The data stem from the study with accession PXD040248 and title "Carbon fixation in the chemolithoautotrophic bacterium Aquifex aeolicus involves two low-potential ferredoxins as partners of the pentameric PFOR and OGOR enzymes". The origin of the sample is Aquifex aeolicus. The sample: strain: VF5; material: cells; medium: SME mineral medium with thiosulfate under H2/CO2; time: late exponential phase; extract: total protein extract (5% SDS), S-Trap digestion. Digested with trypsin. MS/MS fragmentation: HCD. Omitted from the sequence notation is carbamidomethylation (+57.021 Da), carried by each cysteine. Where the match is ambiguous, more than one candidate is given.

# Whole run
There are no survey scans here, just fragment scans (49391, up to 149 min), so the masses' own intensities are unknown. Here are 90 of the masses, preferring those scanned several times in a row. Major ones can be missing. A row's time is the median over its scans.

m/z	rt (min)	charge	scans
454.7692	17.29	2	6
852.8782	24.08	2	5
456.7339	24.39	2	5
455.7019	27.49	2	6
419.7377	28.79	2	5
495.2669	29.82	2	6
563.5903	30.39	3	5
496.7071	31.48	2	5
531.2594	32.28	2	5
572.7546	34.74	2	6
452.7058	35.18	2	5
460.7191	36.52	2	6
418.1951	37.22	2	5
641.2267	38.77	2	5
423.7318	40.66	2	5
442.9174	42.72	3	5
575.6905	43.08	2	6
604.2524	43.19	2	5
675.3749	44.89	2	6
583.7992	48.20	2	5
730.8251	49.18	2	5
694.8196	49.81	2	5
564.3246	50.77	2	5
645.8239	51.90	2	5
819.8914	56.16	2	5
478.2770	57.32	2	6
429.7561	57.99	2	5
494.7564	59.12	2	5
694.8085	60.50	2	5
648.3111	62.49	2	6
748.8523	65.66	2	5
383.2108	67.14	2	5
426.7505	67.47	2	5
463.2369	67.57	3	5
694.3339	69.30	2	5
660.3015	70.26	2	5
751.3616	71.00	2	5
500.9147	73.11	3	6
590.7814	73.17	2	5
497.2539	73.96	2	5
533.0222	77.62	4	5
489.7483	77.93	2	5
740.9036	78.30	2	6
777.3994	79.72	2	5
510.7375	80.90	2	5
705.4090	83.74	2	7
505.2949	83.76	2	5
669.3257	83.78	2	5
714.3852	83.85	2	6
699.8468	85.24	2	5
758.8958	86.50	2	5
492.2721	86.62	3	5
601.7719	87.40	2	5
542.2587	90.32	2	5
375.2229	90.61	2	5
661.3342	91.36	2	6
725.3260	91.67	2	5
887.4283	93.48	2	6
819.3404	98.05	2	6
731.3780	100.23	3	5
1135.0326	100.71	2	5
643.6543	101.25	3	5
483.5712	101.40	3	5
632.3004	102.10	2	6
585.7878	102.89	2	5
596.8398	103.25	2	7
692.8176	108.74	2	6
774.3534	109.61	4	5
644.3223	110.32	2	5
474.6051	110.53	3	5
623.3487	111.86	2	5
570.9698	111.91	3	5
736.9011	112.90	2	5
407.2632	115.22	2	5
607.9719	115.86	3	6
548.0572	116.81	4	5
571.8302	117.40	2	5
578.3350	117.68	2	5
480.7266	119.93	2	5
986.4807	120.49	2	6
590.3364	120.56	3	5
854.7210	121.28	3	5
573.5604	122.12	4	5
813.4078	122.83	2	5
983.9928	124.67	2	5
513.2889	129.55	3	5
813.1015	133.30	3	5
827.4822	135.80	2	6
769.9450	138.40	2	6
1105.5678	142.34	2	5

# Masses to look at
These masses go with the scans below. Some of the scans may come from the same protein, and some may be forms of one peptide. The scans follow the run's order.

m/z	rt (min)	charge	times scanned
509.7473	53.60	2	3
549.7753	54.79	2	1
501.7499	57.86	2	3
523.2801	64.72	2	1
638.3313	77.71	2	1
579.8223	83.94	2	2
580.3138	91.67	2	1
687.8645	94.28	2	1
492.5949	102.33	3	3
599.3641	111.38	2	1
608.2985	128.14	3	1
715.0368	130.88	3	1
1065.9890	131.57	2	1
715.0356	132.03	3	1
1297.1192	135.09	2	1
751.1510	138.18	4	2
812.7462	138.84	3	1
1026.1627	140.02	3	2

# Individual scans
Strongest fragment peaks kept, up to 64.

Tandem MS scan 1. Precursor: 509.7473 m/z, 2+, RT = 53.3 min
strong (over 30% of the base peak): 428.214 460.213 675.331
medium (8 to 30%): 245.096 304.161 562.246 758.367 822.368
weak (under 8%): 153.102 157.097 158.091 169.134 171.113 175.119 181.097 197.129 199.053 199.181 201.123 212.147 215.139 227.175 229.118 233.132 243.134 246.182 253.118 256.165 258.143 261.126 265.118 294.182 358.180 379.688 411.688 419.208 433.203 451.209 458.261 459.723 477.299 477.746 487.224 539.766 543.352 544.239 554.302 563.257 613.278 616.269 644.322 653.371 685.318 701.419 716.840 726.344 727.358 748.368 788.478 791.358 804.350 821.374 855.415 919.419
Interpretation: VPM(+15.99)IEEER
Certainty: 0.99
From: Malate dehydrogenase 1 (mdh1, O67655)
What each peak is: 460.213 -> y7^2, 428.214 -> y7-CH4SO^2, 675.331 -> y5, 822.368 -> y6, 758.367 -> y6-CH4SO, 245.096 -> internal PM(+15.99), 562.246 -> y4, 304.161 -> y2, 175.119 -> y1, 855.415 -> y7-CH4SO, 169.134 -> a2, 919.419 -> y7, 197.129 -> b2, 477.746 -> precursor-CH4SO^2, 433.203 -> y3, 451.209 -> y7-H2O^2, 379.688 -> y6-CH4SO^2, 411.688 -> y6^2, 358.180 -> internal PM(+15.99)I, 233.132 -> internal M(+15.99)I-CO, 544.239 -> y4-H2O, 215.139 -> internal IE-CO, 804.350 -> y6-H2O, 158.091 -> y1-NH3, 487.224 -> internal PM(+15.99)IE, 261.126 -> internal M(+15.99)I, 616.269 -> internal PM(+15.99)IEE, 243.134 -> internal IE

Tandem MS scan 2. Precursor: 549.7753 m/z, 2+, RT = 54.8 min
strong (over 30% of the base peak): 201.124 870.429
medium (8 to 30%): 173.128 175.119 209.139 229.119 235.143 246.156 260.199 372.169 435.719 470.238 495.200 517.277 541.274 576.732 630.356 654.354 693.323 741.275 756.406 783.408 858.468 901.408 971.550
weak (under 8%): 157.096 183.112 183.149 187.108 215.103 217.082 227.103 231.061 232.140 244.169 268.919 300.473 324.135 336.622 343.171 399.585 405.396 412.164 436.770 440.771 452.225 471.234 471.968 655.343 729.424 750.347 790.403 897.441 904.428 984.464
Interpretation: DLSELAHGEK
Certainty: 0.99
From: Glycine cleavage system H protein 3 (gcvH3, O67080)
What each peak is: 201.124 -> a2, 870.429 -> y8, 654.354 -> y6, 229.119 -> b2, 541.274 -> y5, 470.238 -> y4, 783.408 -> y7, 435.719 -> y8^2, 452.225 -> y4-H2O
Probably mixed in: KIEVIVGDAR (2+, m/z 550.33): 175.119 -> y1, 246.156 -> y2, 517.277 -> y5, 630.356 -> y6, 729.424 -> y7, 858.468 -> y8, 971.550 -> y9

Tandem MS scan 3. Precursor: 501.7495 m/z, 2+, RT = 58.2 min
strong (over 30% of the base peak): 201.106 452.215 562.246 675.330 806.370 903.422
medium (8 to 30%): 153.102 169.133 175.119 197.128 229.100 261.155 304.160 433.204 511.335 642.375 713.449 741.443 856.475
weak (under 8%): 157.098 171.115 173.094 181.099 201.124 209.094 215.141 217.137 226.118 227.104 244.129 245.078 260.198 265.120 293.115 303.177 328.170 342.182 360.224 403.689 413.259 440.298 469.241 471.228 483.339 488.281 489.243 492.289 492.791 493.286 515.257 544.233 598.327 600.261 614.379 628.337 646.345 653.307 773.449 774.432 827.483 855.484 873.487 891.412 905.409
Against scan 1, this peptide measures about 16.00 Da lighter. Recurring here: that scan's b2, y1, y2, y3, y4 and y5. Shifted by that mass, divided by the ion's charge: that scan's y6 to 806.370, y6^2 to 403.689, y7 to 903.422, y7^2 to 452.215.
Interpretation: VPMIEEER
Certainty: 0.99
From: Malate dehydrogenase 1 (mdh1, O67655)
What each peak is: 452.215 -> y7^2, 675.330 -> y5, 806.370 -> y6, 903.422 -> y7, 562.246 -> y4, 201.106 -> internal PM-CO, 229.100 -> internal PM, 169.133 -> a2, 197.128 -> b2, 304.160 -> y2, 175.119 -> y1, 433.204 -> y3, 342.182 -> internal PMI, 544.233 -> y4-H2O, 471.228 -> internal PMIE, 328.170 -> b3, 403.689 -> y6^2

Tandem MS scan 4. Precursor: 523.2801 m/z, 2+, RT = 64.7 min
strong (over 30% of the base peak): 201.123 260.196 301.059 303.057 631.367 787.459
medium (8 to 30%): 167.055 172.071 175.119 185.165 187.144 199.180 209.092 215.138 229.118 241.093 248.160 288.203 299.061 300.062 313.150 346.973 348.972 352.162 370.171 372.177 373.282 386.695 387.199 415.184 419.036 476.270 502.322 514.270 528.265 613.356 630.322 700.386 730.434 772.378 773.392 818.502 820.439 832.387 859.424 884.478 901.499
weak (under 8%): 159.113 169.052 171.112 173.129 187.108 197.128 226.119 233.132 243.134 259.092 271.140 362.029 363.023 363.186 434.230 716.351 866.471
Interpretation: GSNGVEEIIK
Certainty: 0.99
From: Malate dehydrogenase 1 (mdh1, O67655)
What each peak is: 631.367 -> y5, 787.459 -> y7, 260.196 -> y2, 730.434 -> y6, 901.499 -> y8, 502.322 -> y4, 884.478 -> y8-NH3, 373.282 -> y3, 372.177 -> internal EEI, 613.356 -> y5-H2O, 514.270 -> precursor-H2O^2, 415.184 -> internal GVEE, 241.093 -> b3-H2O, 271.140 -> internal NGV

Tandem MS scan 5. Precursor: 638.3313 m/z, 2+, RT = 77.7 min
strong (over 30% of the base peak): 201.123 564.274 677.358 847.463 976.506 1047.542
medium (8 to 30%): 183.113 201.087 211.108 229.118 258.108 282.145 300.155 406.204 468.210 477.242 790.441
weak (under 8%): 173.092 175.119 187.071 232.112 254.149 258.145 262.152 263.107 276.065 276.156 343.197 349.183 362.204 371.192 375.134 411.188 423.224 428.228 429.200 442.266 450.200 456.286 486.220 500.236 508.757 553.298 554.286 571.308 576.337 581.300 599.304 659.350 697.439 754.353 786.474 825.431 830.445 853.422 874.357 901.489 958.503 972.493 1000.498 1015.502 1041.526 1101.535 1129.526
Interpretation: EVAEGILSAGSSR
Certainty: 0.99
From: Malate dehydrogenase 1 (mdh1, O67655)
What each peak is: 677.358 -> y7, 847.463 -> y9, 1047.542 -> y11, 564.274 -> y6, 201.123 -> a2, 976.506 -> y10, 229.118 -> b2, 258.108 -> internal AEG, 201.087 -> internal AE, 790.441 -> y8, 282.145 -> b3-H2O, 477.242 -> y5, 300.155 -> b3, 468.210 -> b5-H2O, 406.204 -> y4, 211.108 -> b2-H2O, 571.308 -> a6, 411.188 -> b4-H2O, 486.220 -> b5, 599.304 -> b6, 371.192 -> internal AEGI, 173.092 -> internal AE-CO, 958.503 -> y10-H2O, 429.200 -> b4, 175.119 -> y1, 659.350 -> y7-H2O, 349.183 -> y3, 187.071 -> internal EG, 830.445 -> y9-NH3, 1101.535 -> b12, 262.152 -> y2

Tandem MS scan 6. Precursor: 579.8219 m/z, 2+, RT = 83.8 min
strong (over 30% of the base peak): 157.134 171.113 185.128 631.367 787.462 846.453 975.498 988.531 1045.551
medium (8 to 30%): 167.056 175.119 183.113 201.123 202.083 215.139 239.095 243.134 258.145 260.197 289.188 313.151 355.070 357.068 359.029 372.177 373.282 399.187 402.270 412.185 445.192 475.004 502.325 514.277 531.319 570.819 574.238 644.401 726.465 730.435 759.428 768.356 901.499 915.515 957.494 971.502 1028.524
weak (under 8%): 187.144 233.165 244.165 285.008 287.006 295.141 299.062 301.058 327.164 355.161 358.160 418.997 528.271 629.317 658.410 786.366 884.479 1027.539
Compared with scan 4, the neutral mass is about 113.08 Da heavier. Shared peaks include that scan's y2, y3, y4, y5, y6, y7 and y8.
Interpretation: LGSNGVEEIIK
Certainty: 0.99
From: Malate dehydrogenase 1 (mdh1, O67655)
What each peak is: 1045.551 -> y10, 631.367 -> y5, 787.462 -> y7, 171.113 -> b2, 988.531 -> y9, 260.197 -> y2, 901.499 -> y8, 1028.524 -> y10-NH3, 502.325 -> y4, 730.435 -> y6, 258.145 -> b3, 514.277 -> y10-H2O^2, 373.282 -> y3, 372.177 -> internal EEI, 412.185 -> b5-NH3, 570.819 -> precursor-H2O^2, 768.356 -> b8-H2O, 971.502 -> y9-NH3, 786.366 -> b8, 884.479 -> y8-NH3, 355.161 -> b4-NH3, 1027.539 -> y10-H2O, 358.160 -> internal VEE
Probably mixed in: ALESDIEIAAK (2+, m/z 580.31): 185.128 -> b2, 289.188 -> y3, 402.270 -> y4, 629.317 -> b6, 644.401 -> y6, 759.428 -> y7, 846.453 -> y8, 975.498 -> y9

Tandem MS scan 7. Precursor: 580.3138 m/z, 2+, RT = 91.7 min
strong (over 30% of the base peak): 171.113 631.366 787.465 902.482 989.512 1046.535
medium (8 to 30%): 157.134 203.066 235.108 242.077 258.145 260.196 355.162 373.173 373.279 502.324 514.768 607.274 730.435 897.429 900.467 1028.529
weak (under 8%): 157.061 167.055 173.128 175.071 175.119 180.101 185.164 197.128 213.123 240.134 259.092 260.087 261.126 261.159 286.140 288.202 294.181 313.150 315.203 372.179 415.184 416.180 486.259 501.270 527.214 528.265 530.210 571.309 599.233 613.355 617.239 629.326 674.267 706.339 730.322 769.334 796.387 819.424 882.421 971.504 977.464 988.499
Against scan 6, the neutral mass is about 0.98 Da heavier. Recurring here: that scan's b2, b3, y2, y3, y4, y5, y6 and y7. Moved by the same mass: scan 6's y8 to 902.482, y9 to 989.512, y10 to 1046.535.
Interpretation: LGSN(+0.98)GVEEIIK
Certainty: 0.99
From: Malate dehydrogenase 1 (mdh1, O67655)
What each peak is: 1046.535 -> y10, 787.465 -> y7, 171.113 -> b2, 989.512 -> y9, 631.366 -> y5, 902.482 -> y8, 260.196 -> y2, 1028.529 -> y10-H2O, 258.145 -> b3, 502.324 -> y4, 730.435 -> y6, 373.173 -> b4, 373.279 -> y3, 203.066 -> internal SN(+0.98), 355.162 -> b4-H2O, 514.768 -> y10-H2O^2, 242.077 -> internal GSN(+0.98)-H2O, 769.334 -> b8-H2O, 260.087 -> internal GSN(+0.98), 415.184 -> internal GVEE, 372.179 -> internal EEI, 571.309 -> precursor-H2O^2, 259.092 -> internal EE, 882.421 -> b9-H2O, 175.071 -> internal SN(+0.98)-CO, 486.259 -> y9-H2O^2, 971.504 -> y9-H2O, 613.355 -> y5-H2O, 240.134 -> b3-H2O, 286.140 -> internal GVE

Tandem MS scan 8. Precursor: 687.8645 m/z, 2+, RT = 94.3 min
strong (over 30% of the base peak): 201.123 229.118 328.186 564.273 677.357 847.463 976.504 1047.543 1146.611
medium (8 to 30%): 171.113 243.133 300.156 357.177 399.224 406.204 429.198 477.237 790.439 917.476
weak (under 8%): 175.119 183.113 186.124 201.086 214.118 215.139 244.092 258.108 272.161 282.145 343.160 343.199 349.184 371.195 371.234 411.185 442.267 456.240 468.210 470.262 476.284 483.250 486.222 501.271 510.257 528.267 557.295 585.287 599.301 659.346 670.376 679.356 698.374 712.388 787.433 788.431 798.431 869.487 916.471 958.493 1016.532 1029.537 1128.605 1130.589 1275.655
Against scan 5, this peptide measures about 99.07 Da heavier. The peaks in common include that scan's y4, y5, y6, y7, y8, y9, y10 and y11. Moved by the same mass: scan 5's b2 to 328.186 (b3 here), b3 to 399.224 (b4 here), b4 to 528.267 (b5 here), b5 to 585.287 (b6 here), b6 to 698.374 (b7 here).
Interpretation: VEVAEGILSAGSSR
Certainty: 0.99
From: Malate dehydrogenase 1 (mdh1, O67655)
What each peak is: 229.118 -> b2, 847.463 -> y9, 1047.543 -> y11, 677.357 -> y7, 976.504 -> y10, 564.273 -> y6, 201.123 -> a2, 1146.611 -> y12, 328.186 -> b3, 790.439 -> y8, 300.156 -> internal EVA, 406.204 -> y4, 477.237 -> y5, 171.113 -> internal VA, 357.177 -> internal VAEG, 399.224 -> b4, 429.198 -> internal EVAE, 201.086 -> internal AE, 585.287 -> b6, 175.119 -> y1, 258.108 -> internal AEG, 958.493 -> y10-H2O, 371.195 -> internal AEGI, 670.376 -> a7, 679.356 -> precursor-NH3^2, 528.267 -> b5, 1029.537 -> y11-H2O, 1275.655 -> y13, 698.374 -> b7, 1128.605 -> y12-H2O, 557.295 -> a6, 349.184 -> y3, 510.257 -> b5-H2O, 272.161 -> internal LSA, 282.145 -> internal EVA-H2O, 659.346 -> y7-H2O

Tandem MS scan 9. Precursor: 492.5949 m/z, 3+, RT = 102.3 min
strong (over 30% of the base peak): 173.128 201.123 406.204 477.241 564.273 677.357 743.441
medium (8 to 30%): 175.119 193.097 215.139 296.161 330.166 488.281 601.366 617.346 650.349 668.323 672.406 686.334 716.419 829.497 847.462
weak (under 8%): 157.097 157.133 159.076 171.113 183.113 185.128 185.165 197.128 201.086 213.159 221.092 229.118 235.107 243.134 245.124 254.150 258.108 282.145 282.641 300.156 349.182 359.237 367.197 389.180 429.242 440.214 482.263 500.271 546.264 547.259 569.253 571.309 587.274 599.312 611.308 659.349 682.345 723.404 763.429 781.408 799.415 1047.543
Against scan 8, the neutral mass is about 101.05 Da heavier. Shared peaks include scan 8's y1, y3, y4, y5, y6, y7, y9 and y11. Shifted by that mass: that scan's b2 to 330.166 (b3 here), b4 to 500.271 (b5 here), b6 to 686.334 (b7 here), b7 to 799.415 (b8 here).
Interpretation: TVEVAEGILSAGSSR
Certainty: 0.99
From: Malate dehydrogenase 1 (mdh1, O67655)
What each peak is: 564.273 -> y6, 406.204 -> y4, 173.128 -> a2, 477.241 -> y5, 677.357 -> y7, 201.123 -> b2, 686.334 -> b7, 668.323 -> b7-H2O, 330.166 -> b3, 175.119 -> y1, 847.462 -> y9, 258.108 -> internal AEG, 183.113 -> b2-H2O, 229.118 -> internal VE, 349.182 -> y3, 659.349 -> y7-H2O, 799.415 -> b8, 159.076 -> internal SA, 300.156 -> internal EVA, 1047.543 -> y11, 201.086 -> internal AE, 171.113 -> internal VA, 781.408 -> b8-H2O, 500.271 -> b5, 482.263 -> b5-H2O, 245.124 -> y2-NH3, 546.264 -> y6-H2O, 611.308 -> b6-H2O, 282.145 -> internal EVA-H2O, 389.180 -> y4-NH3, 282.641 -> y6^2
Probably mixed in: EIAALEALR (2+, m/z 493.29): 243.134 -> b2, 359.237 -> y3, 488.281 -> y4, 601.366 -> y5, 672.406 -> y6, 743.441 -> y7

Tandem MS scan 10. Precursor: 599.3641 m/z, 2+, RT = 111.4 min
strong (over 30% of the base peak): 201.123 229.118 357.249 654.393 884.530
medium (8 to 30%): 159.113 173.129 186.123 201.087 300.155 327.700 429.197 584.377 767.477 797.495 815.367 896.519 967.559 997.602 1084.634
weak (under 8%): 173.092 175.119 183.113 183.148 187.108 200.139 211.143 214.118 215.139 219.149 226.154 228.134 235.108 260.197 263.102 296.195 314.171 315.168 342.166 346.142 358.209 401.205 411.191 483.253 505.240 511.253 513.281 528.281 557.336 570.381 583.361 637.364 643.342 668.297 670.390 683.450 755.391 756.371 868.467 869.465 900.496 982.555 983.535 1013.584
Interpretation: ISISNVGGIPLK
Certainty: 0.99
From: Malate dehydrogenase 1 (mdh1, O67655)
What each peak is: 201.123 -> b2, 357.249 -> y3, 584.377 -> y6, 173.129 -> a2, 1084.634 -> y11, 997.602 -> y10, 797.495 -> y8, 183.113 -> b2-H2O, 683.450 -> y7, 296.195 -> b3-H2O, 214.118 -> internal VGG, 228.134 -> internal GGI, 260.197 -> y2, 315.168 -> internal ISN

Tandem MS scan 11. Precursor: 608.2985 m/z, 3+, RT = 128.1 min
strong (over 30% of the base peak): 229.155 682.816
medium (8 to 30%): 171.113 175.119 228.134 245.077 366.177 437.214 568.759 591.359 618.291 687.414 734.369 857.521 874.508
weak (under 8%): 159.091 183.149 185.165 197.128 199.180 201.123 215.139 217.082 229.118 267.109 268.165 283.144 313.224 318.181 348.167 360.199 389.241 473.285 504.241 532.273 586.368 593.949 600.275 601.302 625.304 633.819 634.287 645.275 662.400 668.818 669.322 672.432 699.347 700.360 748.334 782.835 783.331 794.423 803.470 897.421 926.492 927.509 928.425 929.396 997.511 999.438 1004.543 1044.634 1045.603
Interpretation: DIHAYVIGGHGDEMVPL
Certainty: 0.99
From: Malate dehydrogenase 1 (mdh1, O67655)
What each peak is: 229.155 -> y2, 682.816 -> b13^2, 366.177 -> b3, 245.077 -> internal DE, 171.113 -> internal IG, 437.214 -> b4, 228.134 -> internal IGG, 618.291 -> b12^2, 201.123 -> a2, 748.334 -> b14^2, 600.275 -> b5, 217.082 -> internal DE-CO, 699.347 -> b6, 794.423 -> b7-H2O, 897.421 -> y8, 229.118 -> b2, 348.167 -> b3-H2O, 532.273 -> b10^2, 197.128 -> internal VP

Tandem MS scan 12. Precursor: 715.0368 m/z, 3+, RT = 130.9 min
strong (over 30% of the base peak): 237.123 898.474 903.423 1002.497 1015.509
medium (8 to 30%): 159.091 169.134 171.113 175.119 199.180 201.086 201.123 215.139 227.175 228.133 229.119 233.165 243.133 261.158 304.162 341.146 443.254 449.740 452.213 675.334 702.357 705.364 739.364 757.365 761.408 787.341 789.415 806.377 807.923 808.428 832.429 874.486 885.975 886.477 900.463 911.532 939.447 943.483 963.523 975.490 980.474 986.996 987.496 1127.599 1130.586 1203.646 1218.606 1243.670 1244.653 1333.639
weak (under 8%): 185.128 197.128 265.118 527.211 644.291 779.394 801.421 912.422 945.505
Relative to scan 3, the neutral mass is about 1140.60 Da heavier. Recurring here: that scan's y1, y2, y5, y6, y7 and y7^2.
Interpretation: LGSN(+0.98)GVEEIIKVPMIEEER
Certainty: 0.98
From: Malate dehydrogenase 1 (mdh1, O67655)
What each peak is: 903.423 -> y7, 1015.509 -> y18^2, 1002.497 -> y8, 1130.586 -> y9, 171.113 -> b2, 987.496 -> y17^2+i, 175.119 -> y1, 986.996 -> y17^2, 885.975 -> y15^2, 808.428 -> y13^2+i, 452.213 -> y7^2, 1243.670 -> y10, 807.923 -> y13^2, 787.341 -> b8, 943.483 -> y16^2, 304.162 -> y2, 806.377 -> y6, 675.334 -> y5

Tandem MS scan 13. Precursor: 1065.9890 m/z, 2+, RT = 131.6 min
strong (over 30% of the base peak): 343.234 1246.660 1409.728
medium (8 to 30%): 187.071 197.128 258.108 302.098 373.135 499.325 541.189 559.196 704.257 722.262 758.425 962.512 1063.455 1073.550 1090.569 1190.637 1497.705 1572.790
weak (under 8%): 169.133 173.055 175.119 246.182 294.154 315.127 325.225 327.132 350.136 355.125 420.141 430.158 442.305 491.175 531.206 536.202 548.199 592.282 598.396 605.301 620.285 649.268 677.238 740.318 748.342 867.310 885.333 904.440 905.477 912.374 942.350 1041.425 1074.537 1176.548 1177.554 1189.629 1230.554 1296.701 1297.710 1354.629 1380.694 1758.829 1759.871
Interpretation: DGEAGEYYGVQGFCVGVPVK
Certainty: 0.99
From: Malate dehydrogenase 1 (mdh1, O67655)
What each peak is: 343.234 -> y3, 1246.660 -> y12, 1409.728 -> y13, 1090.569 -> y10, 962.512 -> y9, 499.325 -> y5, 1572.790 -> y14, 302.098 -> b3, 1073.550 -> y10-NH3, 258.108 -> internal GEA, 559.196 -> b6, 758.425 -> y7, 722.262 -> b7, 373.135 -> b4, 541.189 -> b6-H2O, 704.257 -> b7-H2O, 187.071 -> internal GE, 197.128 -> internal VP, 1190.637 -> y11+i, 430.158 -> b5, 442.305 -> y4, 355.125 -> b4-H2O, 1189.629 -> y11, 169.133 -> internal VP-CO, 942.350 -> b9, 867.310 -> b8-H2O, 173.055 -> b2, 1041.425 -> b10, 885.333 -> b8, 327.132 -> internal YY, 246.182 -> y2, 598.396 -> y6, 350.136 -> internal GEY, 325.225 -> y3-H2O, 531.206 -> a6, 315.127 -> internal GEAG

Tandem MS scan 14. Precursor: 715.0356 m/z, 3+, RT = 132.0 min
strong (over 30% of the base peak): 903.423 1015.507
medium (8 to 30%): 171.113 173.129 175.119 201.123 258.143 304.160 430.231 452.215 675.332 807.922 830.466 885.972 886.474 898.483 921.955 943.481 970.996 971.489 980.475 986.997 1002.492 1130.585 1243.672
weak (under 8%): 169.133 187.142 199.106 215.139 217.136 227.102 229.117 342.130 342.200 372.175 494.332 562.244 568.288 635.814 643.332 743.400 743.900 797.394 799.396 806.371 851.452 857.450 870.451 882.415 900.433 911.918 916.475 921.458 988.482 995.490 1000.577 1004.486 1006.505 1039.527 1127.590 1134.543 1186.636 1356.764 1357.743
Same precursor as scan 12. Shared peaks include that scan's y8, y9, y10, y13^2, y15^2, y16^2, y17^2 and y18^2.
Interpretation: LGSN(+0.98)GVEEIIKVPMIEEER
Certainty: 0.98
From: Malate dehydrogenase 1 (mdh1, O67655)
What each peak is: 903.423 -> y7, 1015.507 -> y18^2, 171.113 -> b2, 1002.492 -> y8, 886.474 -> y15^2+i, 1130.585 -> y9, 943.481 -> y16^2, 986.997 -> y17^2, 452.215 -> y7^2, 1243.672 -> y10, 201.123 -> internal VE-CO, 885.972 -> y15^2, 175.119 -> y1, 675.332 -> y5, 807.922 -> y13^2, 258.143 -> b3, 304.160 -> y2, 562.244 -> y4, 1356.764 -> y11, 229.117 -> internal VE, 1006.505 -> y18-H2O^2, 806.371 -> y6, 882.415 -> b9-H2O, 743.900 -> y12^2+i, 857.450 -> y14^2, 372.175 -> internal EEI, 743.400 -> y12^2, 900.433 -> b9

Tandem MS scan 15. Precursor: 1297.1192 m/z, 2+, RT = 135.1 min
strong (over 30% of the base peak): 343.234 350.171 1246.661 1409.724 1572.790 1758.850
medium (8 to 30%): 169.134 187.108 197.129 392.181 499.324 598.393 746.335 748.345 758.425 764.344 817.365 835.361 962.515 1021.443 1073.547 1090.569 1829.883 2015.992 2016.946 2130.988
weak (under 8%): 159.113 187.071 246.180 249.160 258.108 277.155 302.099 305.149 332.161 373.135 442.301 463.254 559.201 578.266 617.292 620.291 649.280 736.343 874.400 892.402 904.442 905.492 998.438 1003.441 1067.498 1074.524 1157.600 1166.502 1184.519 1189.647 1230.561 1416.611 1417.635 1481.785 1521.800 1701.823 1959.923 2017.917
Compared with scan 13, this peptide measures about 462.26 Da heavier. Shared peaks include that scan's y6, y7, y9, y10, y11, y12, y13 and y14. Shifted by that mass: scan 13's b3 to 764.344 (b7 here), b5 to 892.402 (b9 here), b6 to 1021.443 (b10 here), b7 to 1184.519 (b11 here).
Interpretation: SVYLDGEAGEYYGVQGFCVGVPVK
Certainty: 0.99
From: Malate dehydrogenase 1 (mdh1, O67655)
What each peak is: 343.234 -> y3, 1246.661 -> y12, 1758.850 -> y16, 1572.790 -> y14, 350.171 -> b3, 1409.724 -> y13, 962.515 -> y9, 1090.569 -> y10, 1829.883 -> y17, 499.324 -> y5, 392.181 -> internal YLD, 758.425 -> y7, 187.108 -> b2, 598.393 -> y6, 169.134 -> internal VP-CO, 2130.988 -> y20, 1073.547 -> y10-NH3, 1021.443 -> b10, 817.365 -> b8-H2O, 197.129 -> internal VP, 746.335 -> b7-H2O, 764.344 -> b7, 277.155 -> internal YL, 1189.647 -> y11, 1003.441 -> b10-H2O, 1701.823 -> y15, 159.113 -> a2, 442.301 -> y4, 905.492 -> y8, 617.292 -> b6-H2O, 249.160 -> internal YL-CO, 332.161 -> b3-H2O, 874.400 -> b9-H2O, 258.108 -> internal GEA, 463.254 -> b4, 1166.502 -> b11-H2O, 892.402 -> b9, 246.180 -> y2, 302.099 -> internal DGE, 1184.519 -> b11, 187.071 -> internal GE, 373.135 -> internal DGEA

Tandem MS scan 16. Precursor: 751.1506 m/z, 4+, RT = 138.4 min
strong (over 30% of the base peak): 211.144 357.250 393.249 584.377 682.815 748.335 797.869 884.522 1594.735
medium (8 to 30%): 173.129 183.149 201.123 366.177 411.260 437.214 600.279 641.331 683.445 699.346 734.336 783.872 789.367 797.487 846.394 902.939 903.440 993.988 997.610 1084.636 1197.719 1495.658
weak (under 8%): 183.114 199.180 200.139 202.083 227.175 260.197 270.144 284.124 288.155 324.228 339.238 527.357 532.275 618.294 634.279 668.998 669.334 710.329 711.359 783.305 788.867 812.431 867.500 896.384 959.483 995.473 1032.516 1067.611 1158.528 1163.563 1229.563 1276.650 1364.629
Relative to scan 11, the neutral mass is about 1178.70 Da heavier. Recurring here: scan 11's b3, b4, b5, b6, b10^2, b12^2, b13^2 and b14^2.
Interpretation: DIHAYVIGGHGDEMVPLISISNVGGIPLK
Certainty: 0.99
From: Malate dehydrogenase 1 (mdh1, O67655)
What each peak is: 797.869 -> b15^2, 357.250 -> y3, 748.335 -> b14^2, 884.522 -> y9, 682.815 -> b13^2, 584.377 -> y6, 1594.735 -> b15, 211.144 -> internal PL, 1084.636 -> y11, 183.149 -> internal PL-CO, 903.440 -> b17^2+i, 797.487 -> y8, 902.939 -> b17^2, 846.394 -> b16^2, 683.445 -> y7, 201.123 -> a2, 366.177 -> b3, 437.214 -> b4, 997.610 -> y10, 699.346 -> b6, 1495.658 -> b14, 411.260 -> internal PLIS, 789.367 -> b15-H2O^2+i, 993.988 -> b19-H2O^2, 1197.719 -> y12, 600.279 -> b5, 324.228 -> internal PLI, 618.294 -> b12^2, 812.431 -> b7, 788.867 -> b15-H2O^2, 1067.611 -> y11-NH3, 199.180 -> internal LI-CO, 227.175 -> internal LI, 669.334 -> b19^3+i, 527.357 -> y5, 867.500 -> y9-NH3, 202.083 -> internal SN, 1364.629 -> b13, 532.275 -> b10^2, 260.197 -> y2, 959.483 -> b18^2, 668.998 -> b19^3, 339.238 -> y3-H2O, 288.155 -> internal SIS, 270.144 -> internal SIS-H2O

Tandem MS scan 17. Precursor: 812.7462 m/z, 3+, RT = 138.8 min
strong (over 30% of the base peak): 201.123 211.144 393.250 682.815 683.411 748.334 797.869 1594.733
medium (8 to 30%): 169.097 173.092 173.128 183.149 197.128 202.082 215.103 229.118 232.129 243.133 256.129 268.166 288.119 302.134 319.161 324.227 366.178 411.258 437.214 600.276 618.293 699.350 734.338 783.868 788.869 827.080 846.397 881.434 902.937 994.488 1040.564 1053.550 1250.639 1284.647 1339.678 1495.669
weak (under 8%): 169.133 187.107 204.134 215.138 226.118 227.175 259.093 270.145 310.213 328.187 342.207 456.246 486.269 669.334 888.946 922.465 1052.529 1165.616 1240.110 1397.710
Compared with scan 16, this peptide measures about 565.36 Da lighter. The peaks in common include scan 16's b12^2, b13^2, b14, b14^2, b15, b15^2, b16^2 and b17^2. Moved by the same mass: that scan's y8 to 232.129 (y2 here), y9 to 319.161 (y3 here).
Interpretation: DIHAYVIGGHGDEMVPLISISNV
Certainty: 0.99
From: Malate dehydrogenase 1 (mdh1, O67655)
What each peak is: 797.869 -> b15^2, 748.334 -> b14^2, 1594.733 -> b15, 682.815 -> b13^2, 211.144 -> internal PL, 201.123 -> a2, 183.149 -> internal PL-CO, 202.082 -> internal SN, 902.937 -> b17^2, 846.397 -> b16^2, 699.350 -> b6, 232.129 -> y2, 437.214 -> b4, 366.178 -> b3, 215.103 -> y2-NH3, 319.161 -> y3, 1495.669 -> b14, 600.276 -> b5, 229.118 -> b2, 411.258 -> internal PLIS, 324.227 -> internal PLI, 788.869 -> b15-H2O^2, 302.134 -> y3-NH3, 618.293 -> b12^2, 197.128 -> internal VP, 227.175 -> internal LI, 169.133 -> internal VP-CO, 310.213 -> internal VPL

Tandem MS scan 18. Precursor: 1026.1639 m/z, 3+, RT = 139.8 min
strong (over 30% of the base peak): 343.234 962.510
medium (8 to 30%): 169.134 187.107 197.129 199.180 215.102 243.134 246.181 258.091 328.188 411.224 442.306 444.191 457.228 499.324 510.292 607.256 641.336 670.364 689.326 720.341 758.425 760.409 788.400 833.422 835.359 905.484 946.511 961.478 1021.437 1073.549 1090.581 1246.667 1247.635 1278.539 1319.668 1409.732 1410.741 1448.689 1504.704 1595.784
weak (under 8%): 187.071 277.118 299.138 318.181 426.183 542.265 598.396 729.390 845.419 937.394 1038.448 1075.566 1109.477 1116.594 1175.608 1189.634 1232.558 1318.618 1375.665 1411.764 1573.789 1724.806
Relative to scan 15, the neutral mass is about 483.25 Da heavier. Shared peaks include scan 15's y6, y7, y8, y9, y10, y11, y12 and y13. Shifted by that mass: that scan's b2 to 670.364 (b6 here), b3 to 833.422 (b7 here), b4 to 946.511 (b8 here), b9 to 1375.665 (b13 here), b10 to 1504.704 (b14 here).
Interpretation: ILPCSVYLDGEAGEYYGVQGFCVGVPVK
Certainty: 0.99
From: Malate dehydrogenase 1 (mdh1, O67655)
What each peak is: 343.234 -> y3, 962.510 -> y9, 1246.667 -> y12, 1090.581 -> y10, 499.324 -> y5, 1410.741 -> y13+i, 1409.732 -> y13, 833.422 -> b7, 442.306 -> y4, 720.341 -> internal PCSVYL, 197.129 -> internal VP, 169.134 -> internal VP-CO, 670.364 -> b6, 1073.549 -> y10-NH3, 1504.704 -> b14, 444.191 -> internal PCSV, 905.484 -> y8, 758.425 -> y7, 199.180 -> a2, 187.107 -> internal SV, 607.256 -> internal PCSVY, 258.091 -> internal PC, 246.181 -> y2, 946.511 -> b8, 1318.618 -> b12, 1189.634 -> y11, 187.071 -> internal GE, 598.396 -> y6, 1375.665 -> b13

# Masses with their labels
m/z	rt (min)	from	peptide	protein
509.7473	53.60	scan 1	VPM(+15.99)IEEER	mdh1
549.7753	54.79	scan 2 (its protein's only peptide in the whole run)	DLSELAHGEK	gcvH3 (rests on one peptide)
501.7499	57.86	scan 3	VPMIEEER	mdh1
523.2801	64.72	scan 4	GSNGVEEIIK	mdh1
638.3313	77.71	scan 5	EVAEGILSAGSSR	mdh1
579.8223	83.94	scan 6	LGSNGVEEIIK	mdh1
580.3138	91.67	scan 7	LGSN(+0.98)GVEEIIK	mdh1
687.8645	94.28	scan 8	VEVAEGILSAGSSR	mdh1
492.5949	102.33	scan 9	TVEVAEGILSAGSSR	mdh1
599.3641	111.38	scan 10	ISISNVGGIPLK	mdh1
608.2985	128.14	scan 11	DIHAYVIGGHGDEMVPL	mdh1
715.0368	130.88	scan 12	LGSN(+0.98)GVEEIIKVPMIEEER	mdh1
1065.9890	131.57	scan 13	DGEAGEYYGVQGFCVGVPVK	mdh1
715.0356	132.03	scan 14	LGSN(+0.98)GVEEIIKVPMIEEER	mdh1
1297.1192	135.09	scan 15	SVYLDGEAGEYYGVQGFCVGVPVK	mdh1
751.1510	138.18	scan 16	DIHAYVIGGHGDEMVPLISISNVGGIPLK	mdh1
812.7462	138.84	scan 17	DIHAYVIGGHGDEMVPLISISNV	mdh1
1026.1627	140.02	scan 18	ILPCSVYLDGEAGEYYGVQGFCVGVPVK	mdh1

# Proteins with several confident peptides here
- Scans 1, 3, 4, 5, 6, 7, 8, 9, 10, 11, 12, 13, 14, 15, 16, 17 and 18: 14 peptides of Malate dehydrogenase 1 (mdh1, O67655). These scans cover residues 181-209, 261-307 and 320-334 of its 335 residues.